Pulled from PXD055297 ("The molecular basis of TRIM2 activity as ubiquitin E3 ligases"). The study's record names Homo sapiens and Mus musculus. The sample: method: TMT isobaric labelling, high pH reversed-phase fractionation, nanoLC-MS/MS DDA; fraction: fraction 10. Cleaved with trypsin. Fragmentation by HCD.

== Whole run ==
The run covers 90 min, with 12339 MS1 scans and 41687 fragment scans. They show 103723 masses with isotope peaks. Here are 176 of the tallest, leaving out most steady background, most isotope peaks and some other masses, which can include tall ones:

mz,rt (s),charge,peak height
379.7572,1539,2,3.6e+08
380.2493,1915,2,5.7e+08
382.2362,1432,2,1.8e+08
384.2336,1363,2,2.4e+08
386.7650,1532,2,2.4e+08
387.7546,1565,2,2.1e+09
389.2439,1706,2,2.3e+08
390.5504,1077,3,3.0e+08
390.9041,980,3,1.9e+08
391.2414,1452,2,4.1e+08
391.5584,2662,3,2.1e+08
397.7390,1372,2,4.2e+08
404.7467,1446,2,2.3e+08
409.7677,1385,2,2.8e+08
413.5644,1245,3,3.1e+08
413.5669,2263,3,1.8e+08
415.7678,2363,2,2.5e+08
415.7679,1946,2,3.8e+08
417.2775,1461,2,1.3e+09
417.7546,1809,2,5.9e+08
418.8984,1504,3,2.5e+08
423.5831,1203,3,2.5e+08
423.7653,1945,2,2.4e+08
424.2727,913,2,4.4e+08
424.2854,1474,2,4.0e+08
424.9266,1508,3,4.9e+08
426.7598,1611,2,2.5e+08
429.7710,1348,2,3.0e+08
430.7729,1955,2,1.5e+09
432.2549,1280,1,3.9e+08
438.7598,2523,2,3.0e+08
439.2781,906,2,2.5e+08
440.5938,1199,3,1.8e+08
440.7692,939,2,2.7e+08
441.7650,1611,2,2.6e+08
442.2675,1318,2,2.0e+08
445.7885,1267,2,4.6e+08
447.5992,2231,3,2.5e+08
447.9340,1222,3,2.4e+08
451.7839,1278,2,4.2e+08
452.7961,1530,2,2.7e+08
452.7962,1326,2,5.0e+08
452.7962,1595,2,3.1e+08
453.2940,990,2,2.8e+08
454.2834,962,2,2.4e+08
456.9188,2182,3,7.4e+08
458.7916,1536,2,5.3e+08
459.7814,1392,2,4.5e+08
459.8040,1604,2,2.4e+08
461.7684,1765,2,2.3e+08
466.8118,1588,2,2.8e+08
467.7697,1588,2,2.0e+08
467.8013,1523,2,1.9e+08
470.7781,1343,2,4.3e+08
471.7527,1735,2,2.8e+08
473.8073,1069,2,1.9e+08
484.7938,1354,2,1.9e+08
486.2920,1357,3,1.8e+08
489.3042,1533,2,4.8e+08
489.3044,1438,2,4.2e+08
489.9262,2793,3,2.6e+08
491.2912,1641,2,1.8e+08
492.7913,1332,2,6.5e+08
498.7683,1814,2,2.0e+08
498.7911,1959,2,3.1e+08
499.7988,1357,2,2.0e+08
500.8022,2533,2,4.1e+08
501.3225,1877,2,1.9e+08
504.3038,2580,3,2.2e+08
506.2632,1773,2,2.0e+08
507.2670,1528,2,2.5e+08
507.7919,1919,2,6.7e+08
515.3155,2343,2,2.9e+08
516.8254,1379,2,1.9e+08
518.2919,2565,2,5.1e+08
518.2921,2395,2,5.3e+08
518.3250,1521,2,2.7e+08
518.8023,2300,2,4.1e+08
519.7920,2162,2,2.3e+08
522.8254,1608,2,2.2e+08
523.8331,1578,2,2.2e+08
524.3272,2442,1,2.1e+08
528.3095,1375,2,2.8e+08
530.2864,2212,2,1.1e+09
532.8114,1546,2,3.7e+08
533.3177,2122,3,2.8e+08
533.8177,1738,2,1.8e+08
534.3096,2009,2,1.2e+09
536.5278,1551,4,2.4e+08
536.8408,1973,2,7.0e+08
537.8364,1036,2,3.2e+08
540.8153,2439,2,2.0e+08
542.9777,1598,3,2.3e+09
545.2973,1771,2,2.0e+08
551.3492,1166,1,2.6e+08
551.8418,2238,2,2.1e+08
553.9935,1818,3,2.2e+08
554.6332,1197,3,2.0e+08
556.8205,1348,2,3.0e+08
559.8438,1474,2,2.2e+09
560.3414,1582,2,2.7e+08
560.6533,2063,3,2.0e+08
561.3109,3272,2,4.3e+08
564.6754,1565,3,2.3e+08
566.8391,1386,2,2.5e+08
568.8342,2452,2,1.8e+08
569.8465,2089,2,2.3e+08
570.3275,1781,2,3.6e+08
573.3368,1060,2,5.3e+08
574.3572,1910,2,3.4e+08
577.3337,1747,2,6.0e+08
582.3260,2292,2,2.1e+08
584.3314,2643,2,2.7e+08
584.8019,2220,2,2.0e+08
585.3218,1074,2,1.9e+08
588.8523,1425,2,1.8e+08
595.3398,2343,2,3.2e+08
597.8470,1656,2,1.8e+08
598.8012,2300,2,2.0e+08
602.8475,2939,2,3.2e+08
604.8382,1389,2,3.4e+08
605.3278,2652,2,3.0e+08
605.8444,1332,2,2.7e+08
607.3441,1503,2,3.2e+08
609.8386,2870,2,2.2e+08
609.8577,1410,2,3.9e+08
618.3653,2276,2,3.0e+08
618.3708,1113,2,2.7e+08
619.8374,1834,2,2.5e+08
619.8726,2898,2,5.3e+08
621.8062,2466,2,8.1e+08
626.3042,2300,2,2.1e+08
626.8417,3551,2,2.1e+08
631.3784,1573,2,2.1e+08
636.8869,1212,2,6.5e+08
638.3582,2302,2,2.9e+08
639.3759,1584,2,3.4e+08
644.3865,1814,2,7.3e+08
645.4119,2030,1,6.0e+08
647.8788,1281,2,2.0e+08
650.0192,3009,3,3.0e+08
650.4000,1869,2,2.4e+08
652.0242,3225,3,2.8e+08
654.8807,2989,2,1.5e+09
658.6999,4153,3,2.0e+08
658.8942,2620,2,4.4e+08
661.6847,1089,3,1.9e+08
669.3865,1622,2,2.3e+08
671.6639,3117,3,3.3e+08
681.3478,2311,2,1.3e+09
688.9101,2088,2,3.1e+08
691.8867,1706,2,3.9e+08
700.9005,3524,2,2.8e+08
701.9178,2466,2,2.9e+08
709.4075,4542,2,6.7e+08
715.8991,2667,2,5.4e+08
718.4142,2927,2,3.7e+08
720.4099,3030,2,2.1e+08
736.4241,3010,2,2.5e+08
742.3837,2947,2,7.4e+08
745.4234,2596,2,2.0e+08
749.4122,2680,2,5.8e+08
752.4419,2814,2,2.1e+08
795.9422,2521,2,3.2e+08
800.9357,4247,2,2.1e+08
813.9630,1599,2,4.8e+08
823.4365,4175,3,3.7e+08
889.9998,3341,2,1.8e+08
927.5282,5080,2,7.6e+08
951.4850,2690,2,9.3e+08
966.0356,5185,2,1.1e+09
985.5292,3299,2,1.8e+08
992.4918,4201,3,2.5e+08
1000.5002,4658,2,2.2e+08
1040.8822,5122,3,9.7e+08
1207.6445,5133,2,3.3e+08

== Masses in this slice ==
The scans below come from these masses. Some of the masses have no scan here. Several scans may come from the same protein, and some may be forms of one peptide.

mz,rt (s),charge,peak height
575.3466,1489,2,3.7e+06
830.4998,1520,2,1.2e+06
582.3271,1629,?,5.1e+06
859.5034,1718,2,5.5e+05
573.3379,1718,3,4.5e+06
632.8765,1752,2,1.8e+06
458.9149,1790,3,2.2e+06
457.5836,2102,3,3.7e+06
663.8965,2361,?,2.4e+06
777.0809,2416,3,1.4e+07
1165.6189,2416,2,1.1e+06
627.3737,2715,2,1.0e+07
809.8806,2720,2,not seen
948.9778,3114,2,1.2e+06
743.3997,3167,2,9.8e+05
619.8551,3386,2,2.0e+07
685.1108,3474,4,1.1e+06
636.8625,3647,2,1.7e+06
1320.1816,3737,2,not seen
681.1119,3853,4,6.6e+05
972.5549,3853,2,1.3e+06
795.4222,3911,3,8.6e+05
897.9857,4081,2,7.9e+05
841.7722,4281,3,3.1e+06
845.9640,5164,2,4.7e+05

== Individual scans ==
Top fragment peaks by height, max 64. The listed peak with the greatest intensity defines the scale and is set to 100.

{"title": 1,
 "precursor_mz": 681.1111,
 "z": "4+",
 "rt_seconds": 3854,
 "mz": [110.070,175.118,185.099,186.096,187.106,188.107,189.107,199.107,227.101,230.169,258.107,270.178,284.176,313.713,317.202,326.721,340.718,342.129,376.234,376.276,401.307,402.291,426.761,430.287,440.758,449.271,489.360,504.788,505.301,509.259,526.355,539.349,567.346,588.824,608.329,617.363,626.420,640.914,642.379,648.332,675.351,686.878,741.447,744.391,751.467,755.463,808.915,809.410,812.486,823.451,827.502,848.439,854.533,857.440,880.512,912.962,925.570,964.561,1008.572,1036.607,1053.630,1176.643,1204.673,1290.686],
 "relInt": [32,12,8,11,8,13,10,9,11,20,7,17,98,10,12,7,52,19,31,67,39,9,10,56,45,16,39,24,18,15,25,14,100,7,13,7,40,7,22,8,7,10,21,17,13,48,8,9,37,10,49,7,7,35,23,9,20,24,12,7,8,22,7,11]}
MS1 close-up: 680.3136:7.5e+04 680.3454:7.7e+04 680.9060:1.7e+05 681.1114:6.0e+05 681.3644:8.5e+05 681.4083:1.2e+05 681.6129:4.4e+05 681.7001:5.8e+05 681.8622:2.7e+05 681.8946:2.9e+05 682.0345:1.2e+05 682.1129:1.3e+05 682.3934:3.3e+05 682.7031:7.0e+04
Match: [TMT6plex]-SIHLAEQPEDSTMQLADHIK[TMT6plex]
Match confidence: confident, 99%
Alternatives: -
Protein: Dynactin subunit 1 (Dctn1, O08788)
Fragment ions: y1 at 376.276 | y2 at 489.360 | y3 at 626.420 | y3++ at 313.713 | y4 at 741.447 | y5 at 812.486 | y6 at 925.570 | y7 at 1053.630 | y10++ at 686.878 | y11++ at 744.391 | y12++ at 808.915 | y13++ at 857.440 | b1 at 317.202 | b2 at 430.287 | b3 at 567.346 | b3++ at 284.176 | b4++ at 340.718 | b5 at 751.467 | b5++ at 376.234 | b6 at 880.512 | b6++ at 440.758 | b7 at 1008.572 | b7++ at 504.788 | b10++ at 675.351 | y7-NH3 at 1036.607 | y13-H2O++ at 848.439 | y14-NH3++ at 912.962 | a2 at 402.291 | a3 at 539.349 | int. PE-CO at 199.107 | int. PE at 227.101 | int. EQ at 258.107 | int. PED at 342.129 | immonium H at 110.070 | whole tag at 230.169 | y12++ M+1 at 809.410

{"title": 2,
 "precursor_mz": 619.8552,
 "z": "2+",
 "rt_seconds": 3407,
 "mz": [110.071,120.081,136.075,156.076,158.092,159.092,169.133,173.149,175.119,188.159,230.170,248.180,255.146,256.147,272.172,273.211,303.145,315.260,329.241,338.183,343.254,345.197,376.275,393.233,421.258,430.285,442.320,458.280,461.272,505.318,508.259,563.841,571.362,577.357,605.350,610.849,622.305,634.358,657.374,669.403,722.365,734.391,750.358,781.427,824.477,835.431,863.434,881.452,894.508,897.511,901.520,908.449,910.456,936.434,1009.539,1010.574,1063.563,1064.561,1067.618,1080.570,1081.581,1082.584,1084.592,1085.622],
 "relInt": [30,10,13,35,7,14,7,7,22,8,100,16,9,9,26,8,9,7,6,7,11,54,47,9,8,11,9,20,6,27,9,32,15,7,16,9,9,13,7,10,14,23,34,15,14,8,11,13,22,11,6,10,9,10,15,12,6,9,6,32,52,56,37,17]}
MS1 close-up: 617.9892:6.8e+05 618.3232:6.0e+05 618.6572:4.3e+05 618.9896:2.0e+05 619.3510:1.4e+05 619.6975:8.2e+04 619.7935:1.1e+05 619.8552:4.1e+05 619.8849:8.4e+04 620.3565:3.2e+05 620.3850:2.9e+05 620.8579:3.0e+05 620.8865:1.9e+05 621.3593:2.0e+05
Match: none found

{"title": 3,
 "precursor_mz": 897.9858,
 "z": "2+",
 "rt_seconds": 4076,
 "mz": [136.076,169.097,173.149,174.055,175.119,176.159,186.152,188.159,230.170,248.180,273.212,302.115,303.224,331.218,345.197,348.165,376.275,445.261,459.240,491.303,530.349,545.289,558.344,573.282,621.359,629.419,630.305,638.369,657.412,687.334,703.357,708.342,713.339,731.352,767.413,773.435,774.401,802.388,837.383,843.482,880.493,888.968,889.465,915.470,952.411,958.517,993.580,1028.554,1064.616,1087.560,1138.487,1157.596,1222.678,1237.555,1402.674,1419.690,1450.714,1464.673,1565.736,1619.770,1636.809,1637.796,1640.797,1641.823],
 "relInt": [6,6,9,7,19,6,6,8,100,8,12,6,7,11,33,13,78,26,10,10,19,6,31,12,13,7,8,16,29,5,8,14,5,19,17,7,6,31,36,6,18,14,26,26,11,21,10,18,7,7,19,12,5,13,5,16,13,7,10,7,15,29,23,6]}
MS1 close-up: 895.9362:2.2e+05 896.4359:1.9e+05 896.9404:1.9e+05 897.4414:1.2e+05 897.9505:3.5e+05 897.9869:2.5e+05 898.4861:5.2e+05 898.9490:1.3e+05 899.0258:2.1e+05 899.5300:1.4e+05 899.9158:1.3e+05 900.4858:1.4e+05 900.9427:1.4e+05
Match: [TMT6plex]-DNNGTALLEFDK[TMT6plex]
Match confidence: confident, 99%
Alternatives: -
Protein: Inositol polyphosphate-5-phosphatase A (Inpp5a, Q7TNC9)
Fragment ions: y1 at 376.275 | y2 at 491.303 | y3 at 638.369 | y4 at 767.413 | y5 at 880.493 | y6 at 993.580 | y7 at 1064.616 | y9 at 1222.678 | b1 at 345.197 | b2 at 459.240 | b3 at 573.282 | b4 at 630.305 | b5 at 731.352 | b6 at 802.388 | b7 at 915.470 | b8 at 1028.554 | b9 at 1157.596 | b11 at 1419.690 | b5-H2O at 713.339 | b11-NH3 at 1402.674 | a3 at 545.289 | a5 at 703.357 | precursor-NH3++ at 889.465 | whole tag at 230.170

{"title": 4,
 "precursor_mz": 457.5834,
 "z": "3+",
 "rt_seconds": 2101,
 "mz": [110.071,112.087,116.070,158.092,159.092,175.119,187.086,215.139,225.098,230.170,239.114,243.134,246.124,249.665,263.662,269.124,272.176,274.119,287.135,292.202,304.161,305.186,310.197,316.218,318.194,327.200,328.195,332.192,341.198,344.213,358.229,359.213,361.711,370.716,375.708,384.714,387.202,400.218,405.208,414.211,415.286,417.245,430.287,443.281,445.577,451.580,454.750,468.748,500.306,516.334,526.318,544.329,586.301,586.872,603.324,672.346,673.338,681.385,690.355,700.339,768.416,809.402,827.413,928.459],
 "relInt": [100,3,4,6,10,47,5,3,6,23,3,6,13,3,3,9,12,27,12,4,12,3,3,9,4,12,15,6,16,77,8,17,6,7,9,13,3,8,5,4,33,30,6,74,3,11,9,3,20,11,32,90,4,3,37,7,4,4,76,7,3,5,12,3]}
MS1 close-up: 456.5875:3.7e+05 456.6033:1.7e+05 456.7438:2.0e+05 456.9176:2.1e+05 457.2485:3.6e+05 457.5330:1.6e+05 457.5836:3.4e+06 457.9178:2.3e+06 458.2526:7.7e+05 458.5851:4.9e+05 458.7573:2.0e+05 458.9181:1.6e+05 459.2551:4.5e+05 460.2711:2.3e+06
Match: [TMT6plex]-NVTHSWIER
Match confidence: confident, 99%
Alternatives: -
Protein: La-related protein 7 (Larp7, Q05CL8)
Fragment ions: y1 at 175.119 | y2 at 304.161 | y3 at 417.245 | y4 at 603.324 | y5 at 690.355 | y6 at 827.413 | y6++ at 414.211 | y7 at 928.459 | b1 at 344.213 | b2 at 443.281 | b3 at 544.329 | b4 at 681.385 | b4++ at 341.198 | b5 at 768.416 | b5++ at 384.714 | y1-NH3 at 158.092 | y2-NH3 at 287.135 | y3-NH3 at 400.218 | y4-NH3 at 586.301 | y5-H2O at 672.346 | y6-H2O at 809.402 | y6-H2O++ at 405.208 | b3-H2O at 526.318 | b4-H2O++ at 332.192 | b5-H2O++ at 375.708 | b6-H2O++ at 468.748 | a1 at 316.218 | a2 at 415.286 | a3 at 516.334 | precursor-H2O+++ at 451.580 | int. IE-CO at 215.139 | int. HS at 225.098 | int. TH at 239.114 | int. IE at 243.134 | int. SW-CO at 246.124 | int. SW at 274.119 | int. SWI at 387.202 | immonium H at 110.071 | immonium R-NH3 at 112.087 | immonium W at 159.092 | whole tag at 230.170

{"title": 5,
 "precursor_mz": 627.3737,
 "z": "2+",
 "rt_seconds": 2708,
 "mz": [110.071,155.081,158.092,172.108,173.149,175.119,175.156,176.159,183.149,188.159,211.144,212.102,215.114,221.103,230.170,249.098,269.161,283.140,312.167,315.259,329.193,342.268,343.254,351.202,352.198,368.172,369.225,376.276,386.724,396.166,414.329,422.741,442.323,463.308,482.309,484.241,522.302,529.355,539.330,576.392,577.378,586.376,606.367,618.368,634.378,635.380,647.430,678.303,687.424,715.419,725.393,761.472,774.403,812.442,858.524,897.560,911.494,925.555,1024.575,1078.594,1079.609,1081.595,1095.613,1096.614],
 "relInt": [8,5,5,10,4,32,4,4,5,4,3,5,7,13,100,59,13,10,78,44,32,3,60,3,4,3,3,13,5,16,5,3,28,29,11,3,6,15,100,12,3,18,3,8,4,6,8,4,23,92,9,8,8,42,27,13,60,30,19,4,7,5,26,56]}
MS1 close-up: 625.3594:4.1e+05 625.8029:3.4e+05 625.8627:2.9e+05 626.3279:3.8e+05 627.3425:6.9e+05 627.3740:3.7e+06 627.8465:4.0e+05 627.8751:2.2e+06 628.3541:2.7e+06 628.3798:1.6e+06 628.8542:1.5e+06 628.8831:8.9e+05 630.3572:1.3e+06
Match: [TMT6plex]-IVSGEPLPGR
Match confidence: confident, 99%
Alternatives: -
Protein: La-related protein 7 (Larp7, Q05CL8)
Fragment ions: y1 at 175.119 | y3 at 329.193 | y5 at 539.330 | y7 at 725.393 | y9 at 911.494 | b1 at 343.254 | b2 at 442.323 | b3 at 529.355 | b4 at 586.376 | b5 at 715.419 | b7 at 925.555 | y1-NH3 at 158.092 | y2-NH3 at 215.114 | y3-NH3 at 312.167 | y5-NH3 at 522.302 | a1 at 315.259 | a2 at 414.329 | a5 at 687.424 | a7 at 897.560 | precursor-H2O++ at 618.368 | int. PG at 155.081 | int. PL-CO at 183.149 | int. PL at 211.144 | whole tag at 230.170

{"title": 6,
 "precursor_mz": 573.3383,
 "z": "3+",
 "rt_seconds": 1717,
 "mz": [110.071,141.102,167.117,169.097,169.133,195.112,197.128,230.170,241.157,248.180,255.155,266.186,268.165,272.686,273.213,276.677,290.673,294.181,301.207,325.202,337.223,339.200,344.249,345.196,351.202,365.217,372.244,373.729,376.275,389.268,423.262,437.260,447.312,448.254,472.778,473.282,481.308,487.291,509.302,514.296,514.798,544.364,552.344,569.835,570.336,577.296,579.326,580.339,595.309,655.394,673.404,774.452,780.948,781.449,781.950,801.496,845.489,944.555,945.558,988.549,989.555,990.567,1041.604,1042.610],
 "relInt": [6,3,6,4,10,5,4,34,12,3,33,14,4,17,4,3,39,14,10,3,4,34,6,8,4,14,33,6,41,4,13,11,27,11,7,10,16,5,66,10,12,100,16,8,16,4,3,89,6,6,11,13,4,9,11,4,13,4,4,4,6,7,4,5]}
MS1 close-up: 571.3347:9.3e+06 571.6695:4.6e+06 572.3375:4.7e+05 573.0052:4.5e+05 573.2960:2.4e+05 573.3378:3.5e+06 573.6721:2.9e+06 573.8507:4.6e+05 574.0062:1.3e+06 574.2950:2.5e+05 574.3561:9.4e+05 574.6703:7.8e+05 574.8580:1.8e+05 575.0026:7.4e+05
Match: [TMT6plex]-AAHAPPVATEPAK[TMT6plex]
Match confidence: confident, 99%
Alternatives: -
Protein: Zinc finger protein 865 (Znf865, Q3U3I9)
Fragment ions: y1 at 376.275 | y2 at 447.312 | y3 at 544.364 | y3++ at 272.686 | y4 at 673.404 | y6 at 845.489 | y8 at 1041.604 | y9++ at 569.835 | b1 at 301.207 | b2 at 372.244 | b3 at 509.302 | b3++ at 255.155 | b4 at 580.339 | b4++ at 290.673 | b5++ at 339.200 | b6 at 774.452 | b7++ at 437.260 | b8 at 944.555 | b8++ at 472.778 | y4-H2O at 655.394 | b9-H2O++ at 514.296 | a1 at 273.213 | a2 at 344.249 | a3 at 481.308 | a4 at 552.344 | int. AP-CO at 141.102 | int. PP-CO at 167.117 | int. AP at 169.097 | int. PV-CO at 169.133 | int. PP at 195.112 | int. PV at 197.128 | int. PVA at 268.165 | int. PPV at 294.181 | int. APPV at 365.217 | int. PPVATE at 595.309 | immonium H at 110.071 | whole tag at 230.170 | b9-H2O++ M+1 at 514.798 | b8 M+1 at 945.558 | y8 M+1 at 1042.610

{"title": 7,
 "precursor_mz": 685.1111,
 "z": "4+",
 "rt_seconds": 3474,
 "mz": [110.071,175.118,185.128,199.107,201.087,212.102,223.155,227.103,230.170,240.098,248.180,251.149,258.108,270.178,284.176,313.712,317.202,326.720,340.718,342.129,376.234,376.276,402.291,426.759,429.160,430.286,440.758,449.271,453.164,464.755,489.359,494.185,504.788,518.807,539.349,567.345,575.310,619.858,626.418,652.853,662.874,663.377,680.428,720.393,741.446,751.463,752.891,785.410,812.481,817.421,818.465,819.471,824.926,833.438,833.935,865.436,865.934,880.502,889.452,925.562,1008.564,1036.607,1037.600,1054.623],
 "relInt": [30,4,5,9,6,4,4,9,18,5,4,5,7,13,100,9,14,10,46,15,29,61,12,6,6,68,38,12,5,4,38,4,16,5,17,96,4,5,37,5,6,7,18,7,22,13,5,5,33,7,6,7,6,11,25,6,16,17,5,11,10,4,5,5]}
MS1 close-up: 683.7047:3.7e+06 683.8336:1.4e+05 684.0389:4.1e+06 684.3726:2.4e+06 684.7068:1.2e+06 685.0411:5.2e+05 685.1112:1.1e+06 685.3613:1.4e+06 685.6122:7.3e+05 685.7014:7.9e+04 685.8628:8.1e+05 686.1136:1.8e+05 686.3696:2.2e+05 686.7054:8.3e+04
Compared with scan 1, the neutral mass is about 16.00 Da heavier. Recurring here: that scan's b7++, y1, y2, y3, y3++, y4, y5 and y6. Moved by the same mass, divided by the ion's charge: that scan's y13++ to 865.436.
Match: [TMT6plex]-SIHLAEQPEDSTM[Oxidation]QLADHIK[TMT6plex]
Match confidence: probable, 95%
Alternatives: [TMT6plex]-SIHLAEQP[Oxidation]EDSTMQLADHIK[TMT6plex] [unlikely, 5%]
Protein: Dynactin subunit 1 (Dctn1, O08788)
Fragment ions, taking the likeliest candidate: y1 at 376.276 | y2 at 489.359 | y3 at 626.418 | y3++ at 313.712 | y4 at 741.446 | y5 at 812.481 | y6 at 925.562 | y13++ at 865.436 | b1 at 317.202 | b2 at 430.286 | b3 at 567.345 | b3++ at 284.176 | b4 at 680.428 | b4++ at 340.718 | b5 at 751.463 | b5++ at 376.234 | b6 at 880.502 | b6++ at 440.758 | b7 at 1008.564 | b7++ at 504.788 | y7-NH3 at 1036.607 | y7-NH3++ at 518.807 | y13-CH4SO++ at 833.438 | a2 at 402.291 | a3 at 539.349 | int. LA at 185.128 | int. PE-CO at 199.107 | int. AE at 201.087 | int. IH-CO at 223.155 | int. PE at 227.103 | int. EQ-H2O at 240.098 | int. IH at 251.149 | int. EQ at 258.108 | int. PED at 342.129 | int. PEDS at 429.160 | immonium H at 110.071 | whole tag at 230.170

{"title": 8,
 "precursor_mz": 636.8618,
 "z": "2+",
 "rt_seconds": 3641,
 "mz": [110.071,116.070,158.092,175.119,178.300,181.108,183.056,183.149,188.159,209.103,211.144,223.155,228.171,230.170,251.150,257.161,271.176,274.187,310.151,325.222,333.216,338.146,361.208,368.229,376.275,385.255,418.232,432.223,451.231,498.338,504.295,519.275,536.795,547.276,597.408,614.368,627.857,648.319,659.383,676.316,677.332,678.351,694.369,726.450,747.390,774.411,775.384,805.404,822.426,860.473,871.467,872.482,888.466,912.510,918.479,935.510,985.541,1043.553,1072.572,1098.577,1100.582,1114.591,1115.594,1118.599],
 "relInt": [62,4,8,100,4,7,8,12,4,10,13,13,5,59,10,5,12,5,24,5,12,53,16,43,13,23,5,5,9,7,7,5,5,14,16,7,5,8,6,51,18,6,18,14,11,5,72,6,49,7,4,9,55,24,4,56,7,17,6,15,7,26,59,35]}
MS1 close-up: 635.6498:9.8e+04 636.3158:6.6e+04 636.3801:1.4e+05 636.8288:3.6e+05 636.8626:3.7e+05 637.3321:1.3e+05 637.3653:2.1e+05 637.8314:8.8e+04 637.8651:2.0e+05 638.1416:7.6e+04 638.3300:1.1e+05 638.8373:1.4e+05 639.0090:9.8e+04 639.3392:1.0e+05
Match: [TMT6plex]-MGEEVIPLR
Match confidence: confident, 99%
Alternatives: -
Protein: La-related protein 7 (Larp7, Q05CL8)
Fragment ions: y1 at 175.119 | y3 at 385.255 | y4 at 498.338 | y5 at 597.408 | y6 at 726.450 | y8 at 912.510 | b1 at 361.208 | b2 at 418.232 | b3 at 547.276 | b4 at 676.316 | b5 at 775.384 | b6 at 888.466 | y1-NH3 at 158.092 | y2-NH3 at 271.176 | y3-NH3 at 368.229 | a1 at 333.216 | a3 at 519.275 | a4 at 648.319 | a5 at 747.390 | a6 at 860.473 | precursor-H2O++ at 627.857 | int. IP-CO at 183.149 | int. IP at 211.144 | whole tag at 230.170

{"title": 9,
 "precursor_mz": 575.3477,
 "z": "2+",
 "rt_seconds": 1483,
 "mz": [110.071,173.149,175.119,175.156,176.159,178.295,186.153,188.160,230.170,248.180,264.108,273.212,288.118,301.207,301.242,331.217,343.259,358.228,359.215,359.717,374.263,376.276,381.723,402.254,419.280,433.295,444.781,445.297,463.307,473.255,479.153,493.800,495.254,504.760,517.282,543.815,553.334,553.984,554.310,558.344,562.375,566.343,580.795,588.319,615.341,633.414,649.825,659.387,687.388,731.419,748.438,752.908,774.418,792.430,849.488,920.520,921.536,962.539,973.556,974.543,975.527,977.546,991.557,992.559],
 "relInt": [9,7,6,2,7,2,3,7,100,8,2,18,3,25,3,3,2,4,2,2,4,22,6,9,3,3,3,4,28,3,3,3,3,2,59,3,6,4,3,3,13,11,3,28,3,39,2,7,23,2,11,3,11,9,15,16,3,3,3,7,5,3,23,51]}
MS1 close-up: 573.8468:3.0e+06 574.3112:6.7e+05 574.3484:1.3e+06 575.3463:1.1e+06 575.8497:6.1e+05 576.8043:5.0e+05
Match: [TMT6plex]-ATDAVSK[TMT6plex]
Match confidence: confident, 99%
Alternatives: -
Protein: Sorting nexin-1 (Snx1, Q9WV80)
Fragment ions: y1 at 376.276 | y2 at 463.307 | y3 at 562.375 | y4 at 633.414 | y5 at 748.438 | y6 at 849.488 | b1 at 301.207 | b2 at 402.254 | b3 at 517.282 | b4 at 588.319 | b5 at 687.388 | b6 at 774.418 | y2-H2O at 445.297 | y5-NH3 at 731.419 | a1 at 273.212 | a2 at 374.263 | precursor-H2O++ at 566.343 | int. TDA at 288.118 | whole tag at 230.170

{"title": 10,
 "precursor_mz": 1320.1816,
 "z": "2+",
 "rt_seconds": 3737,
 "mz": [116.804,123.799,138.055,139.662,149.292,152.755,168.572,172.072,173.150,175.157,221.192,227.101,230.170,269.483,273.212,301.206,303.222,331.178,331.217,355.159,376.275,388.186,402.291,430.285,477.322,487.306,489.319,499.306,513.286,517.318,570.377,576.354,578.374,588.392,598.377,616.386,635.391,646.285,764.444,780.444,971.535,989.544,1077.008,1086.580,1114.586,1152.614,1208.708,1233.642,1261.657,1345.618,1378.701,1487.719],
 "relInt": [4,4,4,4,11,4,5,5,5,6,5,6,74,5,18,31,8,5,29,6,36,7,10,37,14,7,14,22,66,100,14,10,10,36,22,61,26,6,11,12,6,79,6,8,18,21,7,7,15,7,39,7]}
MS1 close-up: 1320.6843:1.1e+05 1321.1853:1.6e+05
Match: [TMT6plex]-TVSVPSEGQFPEYPQEGTTK[TMT6plex]
Match confidence: confident, 99%
Alternatives: -
Protein: RAS protein activator like 2 (Rasal2, E9PW37)
Fragment ions: y1 at 376.275 | y2 at 477.322 | y3 at 578.374 | y4 at 635.391 | y7 at 989.544 | y8 at 1152.614 | y10 at 1378.701 | b1 at 331.217 | b2 at 430.285 | b3 at 517.318 | b4 at 616.386 | b9 at 1114.586 | b10 at 1261.657 | y7-H2O at 971.535 | b3-H2O at 499.306 | b4-H2O at 598.377 | a1 at 303.222 | a2 at 402.291 | a3 at 489.319 | a4 at 588.392 | int. PE at 227.101 | int. PQE at 355.159 | int. PSEGQF at 646.285 | whole tag at 230.170

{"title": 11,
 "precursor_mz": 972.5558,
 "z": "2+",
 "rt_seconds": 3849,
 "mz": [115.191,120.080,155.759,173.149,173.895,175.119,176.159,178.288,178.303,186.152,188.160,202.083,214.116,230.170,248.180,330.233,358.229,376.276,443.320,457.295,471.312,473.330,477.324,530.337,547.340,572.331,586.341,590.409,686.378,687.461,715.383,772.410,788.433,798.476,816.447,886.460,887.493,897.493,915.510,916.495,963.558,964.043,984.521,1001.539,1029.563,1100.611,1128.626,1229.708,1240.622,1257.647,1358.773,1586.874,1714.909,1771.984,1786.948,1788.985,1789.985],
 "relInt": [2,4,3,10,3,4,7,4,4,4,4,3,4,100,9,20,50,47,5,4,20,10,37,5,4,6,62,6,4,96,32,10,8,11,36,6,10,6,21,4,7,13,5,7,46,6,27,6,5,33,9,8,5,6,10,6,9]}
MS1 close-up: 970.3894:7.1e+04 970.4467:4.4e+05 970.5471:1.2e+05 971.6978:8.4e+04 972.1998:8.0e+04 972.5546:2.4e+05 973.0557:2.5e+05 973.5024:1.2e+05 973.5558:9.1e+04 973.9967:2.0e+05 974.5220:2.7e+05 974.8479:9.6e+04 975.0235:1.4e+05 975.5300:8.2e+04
Match: [TMT6plex]-QLDETVNVEPLTK[TMT6plex]
Match confidence: confident, 99%
Alternatives: -
Protein: Dynactin subunit 1 (Dctn1, O08788)
Fragment ions: y1 at 376.276 | y2 at 477.324 | y3 at 590.409 | y4 at 687.461 | y10 at 1358.773 | y12 at 1586.874 | b1 at 358.229 | b2 at 471.312 | b3 at 586.341 | b4 at 715.383 | b6 at 915.510 | b9 at 1257.647 | b6-H2O at 897.493 | b9-NH3 at 1240.622 | a1 at 330.233 | a2 at 443.320 | precursor-H2O++ at 963.558 | precursor-NH3++ at 964.043 | int. VN at 214.116 | whole tag at 230.170

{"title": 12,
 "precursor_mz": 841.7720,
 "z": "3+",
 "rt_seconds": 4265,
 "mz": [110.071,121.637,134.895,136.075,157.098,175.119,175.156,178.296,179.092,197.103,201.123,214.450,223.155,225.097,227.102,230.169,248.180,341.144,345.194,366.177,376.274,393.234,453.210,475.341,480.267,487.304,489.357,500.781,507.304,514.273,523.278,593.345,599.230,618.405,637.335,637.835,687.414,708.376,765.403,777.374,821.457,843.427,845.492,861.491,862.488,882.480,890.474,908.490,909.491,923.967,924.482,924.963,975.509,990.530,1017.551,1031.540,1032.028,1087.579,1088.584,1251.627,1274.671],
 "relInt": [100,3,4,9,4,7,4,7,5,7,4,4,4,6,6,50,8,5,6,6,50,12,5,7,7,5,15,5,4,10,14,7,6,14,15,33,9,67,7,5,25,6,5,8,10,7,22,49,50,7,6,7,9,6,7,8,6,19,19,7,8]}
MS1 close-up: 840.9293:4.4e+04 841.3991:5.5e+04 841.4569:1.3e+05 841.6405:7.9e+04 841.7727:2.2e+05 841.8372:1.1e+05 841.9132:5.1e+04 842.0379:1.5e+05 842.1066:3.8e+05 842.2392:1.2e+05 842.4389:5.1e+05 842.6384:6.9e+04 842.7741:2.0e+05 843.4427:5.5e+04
Match: [TMT6plex]-YSLDISHIDYPENEEIK[TMT6plex]
Match confidence: confident, 99%
Alternatives: -
Protein: WD repeat-containing protein 11 (Wdr11, Q8K1X1)
Fragment ions: y1 at 376.274 | y2 at 489.357 | y3 at 618.405 | y5 at 861.491 | y6 at 990.530 | y7 at 1087.579 | b1 at 393.234 | b2 at 480.267 | b3 at 593.345 | b4 at 708.376 | b5 at 821.457 | b6 at 908.490 | b7++ at 523.278 | b9++ at 637.335 | b6-H2O at 890.474 | b7-H2O++ at 514.273 | int. SH-CO at 197.103 | int. SL at 201.123 | int. SH at 225.097 | int. PE at 227.102 | int. PEN at 341.144 | int. HID at 366.177 | int. DISH at 453.210 | int. PENEE at 599.230 | immonium H at 110.071 | immonium Y at 136.075 | whole tag at 230.169 | b6 M+1 at 909.491 | y7 M+1 at 1088.584

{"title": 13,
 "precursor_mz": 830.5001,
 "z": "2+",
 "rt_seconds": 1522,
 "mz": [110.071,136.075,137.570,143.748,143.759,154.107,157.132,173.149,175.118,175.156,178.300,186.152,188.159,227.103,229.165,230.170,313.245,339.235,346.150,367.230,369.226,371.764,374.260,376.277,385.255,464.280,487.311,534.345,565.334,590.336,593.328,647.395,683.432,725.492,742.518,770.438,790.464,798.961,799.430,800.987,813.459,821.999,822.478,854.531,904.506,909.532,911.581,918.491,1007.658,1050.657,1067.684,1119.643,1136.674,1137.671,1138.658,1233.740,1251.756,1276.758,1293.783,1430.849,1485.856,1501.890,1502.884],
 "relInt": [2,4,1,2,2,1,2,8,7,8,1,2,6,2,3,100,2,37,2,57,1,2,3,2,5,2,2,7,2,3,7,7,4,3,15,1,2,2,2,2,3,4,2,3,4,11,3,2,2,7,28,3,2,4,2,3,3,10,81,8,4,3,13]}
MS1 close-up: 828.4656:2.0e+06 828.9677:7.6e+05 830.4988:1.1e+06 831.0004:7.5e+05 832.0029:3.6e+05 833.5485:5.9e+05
Match: [TMT6plex]-HPEPVEK[TMT6plex]PLR
Match confidence: likely, 80%
Alternatives: -
Protein: Telomeric repeat-binding factor 2 (Terf2, O35144), if the peptide is right
Fragment ions: y1 at 175.118 | y3 at 385.255 | y4 at 742.518 | y7 at 1067.684 | y7++ at 534.345 | y9 at 1293.783 | y9++ at 647.395 | b1 at 367.230 | b2 at 464.280 | b3 at 593.328 | b6 at 918.491 | y4-NH3 at 725.492 | y5-NH3 at 854.531 | y7-NH3 at 1050.657 | y9-NH3 at 1276.758 | a1 at 339.235 | a3 at 565.334 | precursor-NH3++ at 821.999 | int. PE at 227.103 | int. EK[TMT6plex] at 487.311 | int. PVEK[TMT6plex] at 683.432 | int. PEPVEK[TMT6plex] at 909.532 | immonium H at 110.071 | whole tag at 230.170

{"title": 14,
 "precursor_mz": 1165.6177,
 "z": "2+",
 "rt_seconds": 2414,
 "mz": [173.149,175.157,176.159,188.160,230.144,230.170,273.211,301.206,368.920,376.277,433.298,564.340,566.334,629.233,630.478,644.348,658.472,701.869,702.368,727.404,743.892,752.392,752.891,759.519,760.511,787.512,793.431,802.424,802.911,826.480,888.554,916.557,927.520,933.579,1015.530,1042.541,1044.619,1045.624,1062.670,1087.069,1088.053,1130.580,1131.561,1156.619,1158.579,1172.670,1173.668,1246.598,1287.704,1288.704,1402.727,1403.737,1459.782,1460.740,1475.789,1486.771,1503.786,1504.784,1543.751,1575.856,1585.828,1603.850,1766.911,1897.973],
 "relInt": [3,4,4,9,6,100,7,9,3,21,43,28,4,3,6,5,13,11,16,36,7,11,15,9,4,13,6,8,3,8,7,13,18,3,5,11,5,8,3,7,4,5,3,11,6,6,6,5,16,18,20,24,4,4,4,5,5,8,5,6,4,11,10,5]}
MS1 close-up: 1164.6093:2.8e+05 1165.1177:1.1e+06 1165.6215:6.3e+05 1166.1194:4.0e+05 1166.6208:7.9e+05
Match: [TMT6plex]-AK[TMT6plex]EEQQDDTVYMGK[TMT6plex] picked at isotope +1
Match confidence: confident, 99%
Alternatives: -
Protein: Dynactin subunit 1 (Dctn1, O08788)
Fragment ions: y1 at 376.277 | y2 at 433.298 | y3 at 564.340 | y4 at 727.404 | y5 at 826.480 | y6 at 927.520 | y7 at 1042.541 | b1 at 301.206 | b2 at 658.472 | b3 at 787.512 | b4 at 916.557 | b5 at 1044.619 | b6 at 1172.670 | b7 at 1287.704 | b7++ at 644.348 | b8 at 1402.727 | b8++ at 701.869 | b9 at 1503.786 | b9++ at 752.392 | b9-NH3 at 1486.771 | b10-NH3 at 1585.828 | a1 at 273.211 | a2 at 630.478 | a3 at 759.519 | a4 at 888.554 | a9 at 1475.789 | precursor-NH3++ at 1156.619 | whole tag at 230.170 | b8++ M+1 at 702.368 | b9++ M+1 at 752.891 | b5 M+1 at 1045.624 | b6 M+1 at 1173.668 | b7 M+1 at 1288.704 | b8 M+1 at 1403.737 | b9 M+1 at 1504.784

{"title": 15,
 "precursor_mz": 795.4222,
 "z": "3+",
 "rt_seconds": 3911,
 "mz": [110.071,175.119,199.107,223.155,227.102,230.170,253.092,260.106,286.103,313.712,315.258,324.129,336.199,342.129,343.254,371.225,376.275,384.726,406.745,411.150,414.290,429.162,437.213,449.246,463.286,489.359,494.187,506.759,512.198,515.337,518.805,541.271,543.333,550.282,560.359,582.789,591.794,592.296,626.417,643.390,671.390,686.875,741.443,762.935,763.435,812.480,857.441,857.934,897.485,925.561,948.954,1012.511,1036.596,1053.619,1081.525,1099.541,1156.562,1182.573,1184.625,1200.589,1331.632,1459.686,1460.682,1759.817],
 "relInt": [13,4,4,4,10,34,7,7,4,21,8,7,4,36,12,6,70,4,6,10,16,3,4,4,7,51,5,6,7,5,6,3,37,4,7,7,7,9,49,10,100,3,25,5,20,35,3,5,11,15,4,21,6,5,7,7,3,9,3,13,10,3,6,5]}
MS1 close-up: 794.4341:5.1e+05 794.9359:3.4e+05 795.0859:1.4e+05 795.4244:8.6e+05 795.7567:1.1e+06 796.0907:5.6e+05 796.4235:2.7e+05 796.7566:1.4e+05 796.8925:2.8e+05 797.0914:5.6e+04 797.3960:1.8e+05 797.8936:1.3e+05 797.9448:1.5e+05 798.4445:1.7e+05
Against scan 1, the neutral mass is about 337.17 Da lighter. Shared peaks include that scan's y3, y3++, y4, y5, y6, y7, y10++ and y13++. Moved by the same mass: that scan's b5 to 414.290 (b2 here), b6 to 543.333 (b3 here), b7 to 671.390 (b4 here).
Match: [TMT6plex]-LAEQPEDSTMQLADHIK[TMT6plex]
Match confidence: confident, 99%
Alternatives: -
Protein: Dynactin subunit 1 (Dctn1, O08788)
Fragment ions: y1 at 376.275 | y2 at 489.359 | y3 at 626.417 | y3++ at 313.712 | y4 at 741.443 | y4++ at 371.225 | y5 at 812.480 | y5++ at 406.745 | y6 at 925.561 | y6++ at 463.286 | y7 at 1053.619 | y10++ at 686.875 | y13++ at 857.441 | b1 at 343.254 | b2 at 414.290 | b3 at 543.333 | b4 at 671.390 | b6 at 897.485 | b7 at 1012.511 | b8 at 1099.541 | b9 at 1200.589 | b10 at 1331.632 | b11 at 1459.686 | y7-NH3 at 1036.596 | y7-NH3++ at 518.805 | b8-H2O at 1081.525 | b9-H2O at 1182.573 | a1 at 315.258 | a3 at 515.337 | int. PE-CO at 199.107 | int. PE at 227.102 | int. DH at 253.092 | int. MQ at 260.106 | int. ADH at 324.129 | int. PED at 342.129 | int. PEDS at 429.162 | int. LADH at 437.213 | immonium H at 110.071 | whole tag at 230.170 | y13++ M+1 at 857.934 | b11 M+1 at 1460.682

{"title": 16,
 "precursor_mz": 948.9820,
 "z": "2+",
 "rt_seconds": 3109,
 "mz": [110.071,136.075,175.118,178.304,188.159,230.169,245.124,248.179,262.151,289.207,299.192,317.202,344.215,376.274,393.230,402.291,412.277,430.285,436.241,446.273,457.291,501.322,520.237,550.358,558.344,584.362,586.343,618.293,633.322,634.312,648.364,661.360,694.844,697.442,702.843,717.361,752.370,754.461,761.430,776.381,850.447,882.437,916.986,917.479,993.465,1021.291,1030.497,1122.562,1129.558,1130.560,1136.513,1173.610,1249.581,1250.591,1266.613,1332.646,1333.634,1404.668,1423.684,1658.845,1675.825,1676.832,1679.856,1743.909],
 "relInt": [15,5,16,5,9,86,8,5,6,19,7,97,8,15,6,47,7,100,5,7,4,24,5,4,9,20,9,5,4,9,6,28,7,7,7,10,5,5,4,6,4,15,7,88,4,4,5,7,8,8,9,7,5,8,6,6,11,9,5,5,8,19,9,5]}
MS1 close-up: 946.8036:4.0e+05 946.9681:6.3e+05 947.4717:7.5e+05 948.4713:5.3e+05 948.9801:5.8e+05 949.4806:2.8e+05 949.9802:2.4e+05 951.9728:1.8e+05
Match: [TMT6plex]-SLAM[Oxidation]LGSSEDNTALSR
Match confidence: confident, 99%
Alternatives: -
Protein: Sorting nexin-1 (Snx1, Q9WV80)
Fragment ions: y1 at 175.118 | y2 at 262.151 | y4 at 446.273 | y6 at 661.360 | y7 at 776.381 | y11 at 1136.513 | y12 at 1249.581 | b1 at 317.202 | b2 at 430.285 | b3 at 501.322 | b4 at 648.364 | b5 at 761.430 | y2-NH3 at 245.124 | b2-H2O at 412.277 | b4-CH4SO at 584.362 | b5-CH4SO at 697.442 | b6-CH4SO at 754.461 | b11-H2O at 1332.646 | b15-CH4SO at 1658.845 | a1 at 289.207 | a2 at 402.291 | whole tag at 230.169

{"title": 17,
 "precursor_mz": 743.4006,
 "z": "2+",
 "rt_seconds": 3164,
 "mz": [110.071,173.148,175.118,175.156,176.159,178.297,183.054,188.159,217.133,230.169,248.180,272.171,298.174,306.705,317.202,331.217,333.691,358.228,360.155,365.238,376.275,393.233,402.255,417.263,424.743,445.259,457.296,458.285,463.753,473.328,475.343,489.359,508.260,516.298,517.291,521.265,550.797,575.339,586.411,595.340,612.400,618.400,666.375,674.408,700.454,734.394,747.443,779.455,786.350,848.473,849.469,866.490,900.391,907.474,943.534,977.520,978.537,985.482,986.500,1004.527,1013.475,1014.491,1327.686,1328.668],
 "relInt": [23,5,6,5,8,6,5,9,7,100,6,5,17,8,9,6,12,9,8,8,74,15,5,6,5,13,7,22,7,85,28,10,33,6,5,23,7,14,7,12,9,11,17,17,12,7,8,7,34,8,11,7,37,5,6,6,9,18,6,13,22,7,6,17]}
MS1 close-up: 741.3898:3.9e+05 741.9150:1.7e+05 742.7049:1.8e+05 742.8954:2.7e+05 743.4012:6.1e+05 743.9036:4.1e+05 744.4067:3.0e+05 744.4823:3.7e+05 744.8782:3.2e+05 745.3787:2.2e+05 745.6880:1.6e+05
Match: [TMT6plex]-YDYDNLPK[TMT6plex]
Match confidence: confident, 99%
Alternatives: -
Protein: Polypeptide N-acetylgalactosaminyltransferase 12 (Galnt12, Q8BGT9)
Fragment ions: y1 at 376.275 | y2 at 473.328 | y3 at 586.411 | y4 at 700.454 | y6 at 978.537 | b1 at 393.233 | b2 at 508.260 | b4 at 786.350 | b5 at 900.391 | b6 at 1013.475 | a1 at 365.238 | a6 at 985.482 | precursor-H2O++ at 734.394 | whole tag at 230.169

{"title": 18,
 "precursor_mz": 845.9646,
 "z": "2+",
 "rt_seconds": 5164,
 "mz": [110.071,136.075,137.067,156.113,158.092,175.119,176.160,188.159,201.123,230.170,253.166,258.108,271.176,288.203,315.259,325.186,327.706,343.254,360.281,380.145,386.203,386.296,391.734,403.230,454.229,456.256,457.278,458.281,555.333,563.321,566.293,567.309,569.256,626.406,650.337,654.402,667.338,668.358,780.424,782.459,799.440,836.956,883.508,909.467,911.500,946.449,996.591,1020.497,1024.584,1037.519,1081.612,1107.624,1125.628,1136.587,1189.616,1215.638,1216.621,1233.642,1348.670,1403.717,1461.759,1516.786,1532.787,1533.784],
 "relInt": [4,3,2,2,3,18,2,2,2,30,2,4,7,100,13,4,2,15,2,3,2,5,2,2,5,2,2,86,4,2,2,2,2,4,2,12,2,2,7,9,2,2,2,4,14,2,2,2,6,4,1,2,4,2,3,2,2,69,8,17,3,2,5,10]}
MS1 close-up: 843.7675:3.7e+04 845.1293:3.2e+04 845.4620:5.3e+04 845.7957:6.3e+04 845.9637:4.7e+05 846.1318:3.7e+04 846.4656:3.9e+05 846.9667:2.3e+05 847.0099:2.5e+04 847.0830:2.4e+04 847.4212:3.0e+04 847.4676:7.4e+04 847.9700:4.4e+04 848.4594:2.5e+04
Match: [TMT6plex]-LDPVQELTYDLR
Match confidence: confident, 99%
Alternatives: -
Protein: WD repeat-containing protein 11 (Wdr11, Q8K1X1)
Fragment ions: y1 at 175.119 | y2 at 288.203 | y3 at 403.230 | y4 at 566.293 | y5 at 667.338 | y6 at 780.424 | y7 at 909.467 | y8 at 1037.519 | y9 at 1136.587 | y10 at 1233.642 | y11 at 1348.670 | b1 at 343.254 | b2 at 458.281 | b3 at 555.333 | b4 at 654.402 | b5 at 782.459 | b6 at 911.500 | b7 at 1024.584 | b8 at 1125.628 | b10 at 1403.717 | b11 at 1516.786 | y1-NH3 at 158.092 | y2-NH3 at 271.176 | y3-NH3 at 386.203 | y8-NH3 at 1020.497 | y10-H2O at 1215.638 | y10-NH3 at 1216.621 | b8-H2O at 1107.624 | a1 at 315.259 | a4 at 626.406 | a6 at 883.508 | a7 at 996.591 | precursor-H2O++ at 836.956 | int. QE at 258.108 | int. PVQ at 325.186 | int. TYD at 380.145 | int. PVQE at 454.229 | int. PVQEL at 567.309 | int. PVQELT at 668.358 | immonium Y at 136.075 | whole tag at 230.170

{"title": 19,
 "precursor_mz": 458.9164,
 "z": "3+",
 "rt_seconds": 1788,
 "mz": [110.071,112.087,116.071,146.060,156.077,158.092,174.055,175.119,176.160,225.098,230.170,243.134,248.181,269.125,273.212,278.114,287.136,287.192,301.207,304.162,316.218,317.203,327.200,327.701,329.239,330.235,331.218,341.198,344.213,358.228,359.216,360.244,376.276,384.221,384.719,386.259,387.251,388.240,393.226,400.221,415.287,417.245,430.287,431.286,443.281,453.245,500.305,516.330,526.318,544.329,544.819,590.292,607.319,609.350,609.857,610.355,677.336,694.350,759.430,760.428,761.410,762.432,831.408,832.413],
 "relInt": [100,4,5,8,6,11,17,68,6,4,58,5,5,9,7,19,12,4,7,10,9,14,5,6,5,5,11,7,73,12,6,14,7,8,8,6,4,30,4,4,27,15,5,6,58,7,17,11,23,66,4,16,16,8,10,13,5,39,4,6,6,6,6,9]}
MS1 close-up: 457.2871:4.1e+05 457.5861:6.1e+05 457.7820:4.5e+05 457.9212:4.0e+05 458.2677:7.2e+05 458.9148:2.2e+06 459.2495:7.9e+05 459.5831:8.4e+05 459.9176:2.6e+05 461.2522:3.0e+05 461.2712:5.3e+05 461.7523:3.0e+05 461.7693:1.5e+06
Relative to scan 4, this peptide measures about 4.00 Da heavier. Shared peaks include that scan's b1, b2, b3, b4++, y1, y2 and y3. Moved by the same mass: scan 4's y4 to 607.319, y5 to 694.350, y6 to 831.408.
Match: [TMT6plex]-NVTHSW[Trp->Kynurenin]IER
Match confidence: probable, 90%
Alternatives: -
Protein: La-related protein 7 (Larp7, Q05CL8)
Fragment ions: y1 at 175.119 | y2 at 304.162 | y3 at 417.245 | y4 at 607.319 | y5 at 694.350 | y6 at 831.408 | b1 at 344.213 | b2 at 443.281 | b3 at 544.329 | b4++ at 341.198 | y1-NH3 at 158.092 | y2-NH3 at 287.136 | y3-NH3 at 400.221 | y4-NH3 at 590.292 | b3-H2O at 526.318 | a1 at 316.218 | a2 at 415.287 | a3 at 516.330 | int. HS at 225.098 | int. IE at 243.134 | int. SW[Trp->Kynurenin] at 278.114 | immonium H at 110.071 | immonium R-NH3 at 112.087 | whole tag at 230.170

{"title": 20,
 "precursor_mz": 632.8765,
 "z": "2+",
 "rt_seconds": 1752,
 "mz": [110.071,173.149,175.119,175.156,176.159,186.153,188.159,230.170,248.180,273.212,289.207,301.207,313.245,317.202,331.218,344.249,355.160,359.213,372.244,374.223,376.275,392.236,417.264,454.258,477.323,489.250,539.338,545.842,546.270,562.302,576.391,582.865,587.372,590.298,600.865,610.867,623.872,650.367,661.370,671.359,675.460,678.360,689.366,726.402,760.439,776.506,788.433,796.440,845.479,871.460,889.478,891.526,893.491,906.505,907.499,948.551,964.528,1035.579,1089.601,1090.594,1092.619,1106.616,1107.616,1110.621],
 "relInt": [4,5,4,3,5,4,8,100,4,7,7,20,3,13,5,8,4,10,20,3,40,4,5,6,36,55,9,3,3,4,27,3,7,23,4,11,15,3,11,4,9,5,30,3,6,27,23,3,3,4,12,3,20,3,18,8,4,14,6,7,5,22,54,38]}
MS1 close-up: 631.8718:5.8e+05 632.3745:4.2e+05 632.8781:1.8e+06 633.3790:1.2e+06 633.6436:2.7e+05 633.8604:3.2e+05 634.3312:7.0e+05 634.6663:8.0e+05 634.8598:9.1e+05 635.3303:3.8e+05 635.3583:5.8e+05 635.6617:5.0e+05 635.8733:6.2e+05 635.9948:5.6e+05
Match: [TMT6plex]-SGDTVVTK[TMT6plex]
Match confidence: confident, 99%
Alternatives: -
Protein: WD repeat-containing protein 11 (Wdr11, Q8K1X1)
Fragment ions: y1 at 376.275 | y2 at 477.323 | y3 at 576.391 | y4 at 675.460 | y5 at 776.506 | y6 at 891.526 | y7 at 948.551 | b1 at 317.202 | b2 at 374.223 | b3 at 489.250 | b4 at 590.298 | b5 at 689.366 | b6 at 788.433 | b7 at 889.478 | b5-H2O at 671.359 | a1 at 289.207 | a4 at 562.302 | a5 at 661.370 | a6 at 760.439 | precursor-H2O++ at 623.872 | whole tag at 230.170
Looks chimeric with: [TMT6plex]-AAPGAEYK[TMT6plex] [z=2] - b2 at 372.244 | y2 at 539.338 | b6 at 726.402 | y5 at 796.440 | y6 at 893.491 | y7 at 964.528

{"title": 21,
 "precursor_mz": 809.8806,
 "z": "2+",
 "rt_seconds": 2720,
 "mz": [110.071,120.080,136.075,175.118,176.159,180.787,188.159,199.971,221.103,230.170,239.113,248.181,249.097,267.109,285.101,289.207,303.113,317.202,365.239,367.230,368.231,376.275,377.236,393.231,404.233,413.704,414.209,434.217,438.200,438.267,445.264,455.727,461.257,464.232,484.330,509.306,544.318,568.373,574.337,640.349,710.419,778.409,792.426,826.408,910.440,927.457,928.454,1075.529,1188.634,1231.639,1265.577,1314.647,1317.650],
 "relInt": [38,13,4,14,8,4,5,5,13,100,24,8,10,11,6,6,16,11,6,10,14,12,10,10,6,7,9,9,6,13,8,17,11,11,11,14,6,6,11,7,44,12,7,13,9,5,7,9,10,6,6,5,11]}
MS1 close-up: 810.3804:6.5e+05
Match: no peptide assigned

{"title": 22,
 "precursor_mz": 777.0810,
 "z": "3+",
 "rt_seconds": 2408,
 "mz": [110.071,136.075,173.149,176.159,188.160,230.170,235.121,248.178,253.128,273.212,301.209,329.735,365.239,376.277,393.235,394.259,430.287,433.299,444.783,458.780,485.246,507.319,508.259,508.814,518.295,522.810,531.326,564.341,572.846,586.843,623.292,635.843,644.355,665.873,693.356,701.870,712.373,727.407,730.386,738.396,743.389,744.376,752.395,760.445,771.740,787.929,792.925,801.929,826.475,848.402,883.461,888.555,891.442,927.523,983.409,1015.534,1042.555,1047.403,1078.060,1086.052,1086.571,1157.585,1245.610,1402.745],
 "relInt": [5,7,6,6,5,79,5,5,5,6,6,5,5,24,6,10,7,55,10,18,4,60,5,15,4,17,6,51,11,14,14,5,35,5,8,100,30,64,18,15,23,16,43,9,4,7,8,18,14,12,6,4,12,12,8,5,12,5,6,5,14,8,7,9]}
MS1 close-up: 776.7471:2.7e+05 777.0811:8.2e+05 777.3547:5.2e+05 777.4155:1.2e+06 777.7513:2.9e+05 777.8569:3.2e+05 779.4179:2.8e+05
Match: [TMT6plex]-AK[TMT6plex]EEQQDDTVYMGK[TMT6plex]
Match confidence: confident, 99%
Alternatives: -
Protein: Dynactin subunit 1 (Dctn1, O08788)
Fragment ions: y1 at 376.277 | y2 at 433.299 | y3 at 564.341 | y4 at 727.407 | y5 at 826.475 | y6 at 927.523 | y7 at 1042.555 | y8 at 1157.585 | b1 at 301.209 | b2++ at 329.735 | b3++ at 394.259 | b4++ at 458.780 | b5++ at 522.810 | b6++ at 586.843 | b7++ at 644.355 | b8 at 1402.745 | b8++ at 701.870 | b9++ at 752.395 | b10++ at 801.929 | b11++ at 883.461 | b7-NH3++ at 635.843 | b8-NH3++ at 693.356 | b9-H2O++ at 743.389 | b10-H2O++ at 792.925 | a1 at 273.212 | immonium Y at 136.075 | whole tag at 230.170

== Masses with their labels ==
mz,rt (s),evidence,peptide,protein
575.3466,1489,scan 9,[TMT6plex]-ATDAVSK[TMT6plex],Snx1
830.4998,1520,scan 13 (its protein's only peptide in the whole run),[TMT6plex]-HPEPVEK[TMT6plex]PLR (uncertain),"Terf2, if the peptide is right (rests on one peptide)"
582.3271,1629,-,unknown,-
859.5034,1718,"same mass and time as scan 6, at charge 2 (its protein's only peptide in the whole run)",[TMT6plex]-AAHAPPVATEPAK[TMT6plex],Znf865 (rests on one peptide)
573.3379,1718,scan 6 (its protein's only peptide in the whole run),[TMT6plex]-AAHAPPVATEPAK[TMT6plex],Znf865 (rests on one peptide)
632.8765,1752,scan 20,[TMT6plex]-SGDTVVTK[TMT6plex],Wdr11
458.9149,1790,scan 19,[TMT6plex]-NVTHSW[Trp->Kynurenin]IER,Larp7
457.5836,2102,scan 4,[TMT6plex]-NVTHSWIER,Larp7
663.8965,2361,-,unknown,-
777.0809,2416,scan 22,[TMT6plex]-AK[TMT6plex]EEQQDDTVYMGK[TMT6plex],Dctn1
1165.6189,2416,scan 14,[TMT6plex]-AK[TMT6plex]EEQQDDTVYMGK[TMT6plex] picked at isotope +1,Dctn1
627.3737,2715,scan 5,[TMT6plex]-IVSGEPLPGR,Larp7
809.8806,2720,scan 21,unknown,-
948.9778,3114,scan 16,[TMT6plex]-SLAM[Oxidation]LGSSEDNTALSR,Snx1
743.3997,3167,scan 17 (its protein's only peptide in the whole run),[TMT6plex]-YDYDNLPK[TMT6plex],Galnt12 (rests on one peptide)
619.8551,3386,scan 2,unknown,-
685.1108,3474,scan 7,[TMT6plex]-SIHLAEQPEDSTM[Oxidation]QLADHIK[TMT6plex] (site uncertain),Dctn1
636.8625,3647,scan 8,[TMT6plex]-MGEEVIPLR,Larp7
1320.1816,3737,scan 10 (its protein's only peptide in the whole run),[TMT6plex]-TVSVPSEGQFPEYPQEGTTK[TMT6plex],Rasal2 (rests on one peptide)
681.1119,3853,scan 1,[TMT6plex]-SIHLAEQPEDSTMQLADHIK[TMT6plex],Dctn1
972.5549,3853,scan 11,[TMT6plex]-QLDETVNVEPLTK[TMT6plex],Dctn1
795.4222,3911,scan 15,[TMT6plex]-LAEQPEDSTMQLADHIK[TMT6plex],Dctn1
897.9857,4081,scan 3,[TMT6plex]-DNNGTALLEFDK[TMT6plex],Inpp5a
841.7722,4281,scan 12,[TMT6plex]-YSLDISHIDYPENEEIK[TMT6plex],Wdr11
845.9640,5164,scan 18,[TMT6plex]-LDPVQELTYDLR,Wdr11

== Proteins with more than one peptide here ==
- Scans 1, 7, 11, 14, 15 and 22: 4 peptides of Dynactin subunit 1 (Dctn1, O08788). These scans cover residues 710-722, 732-751 and 1237-1250 of its 1281 residues.
- Scans 4, 5, 8 and 19: 3 peptides of La-related protein 7 (Larp7, Q05CL8). These scans cover residues 129-137, 365-373 and 447-456 of its 570 residues.
- Scans 9 and 16: 2 peptides of Sorting nexin-1 (Snx1, Q9WV80). These scans cover residues 291-297 and 350-365 of its 522 residues.
- Scans 12, 18 and 20: 3 peptides of WD repeat-containing protein 11 (Wdr11, Q8K1X1). These scans cover residues 333-344, 867-883 and 943-950 of its 1223 residues.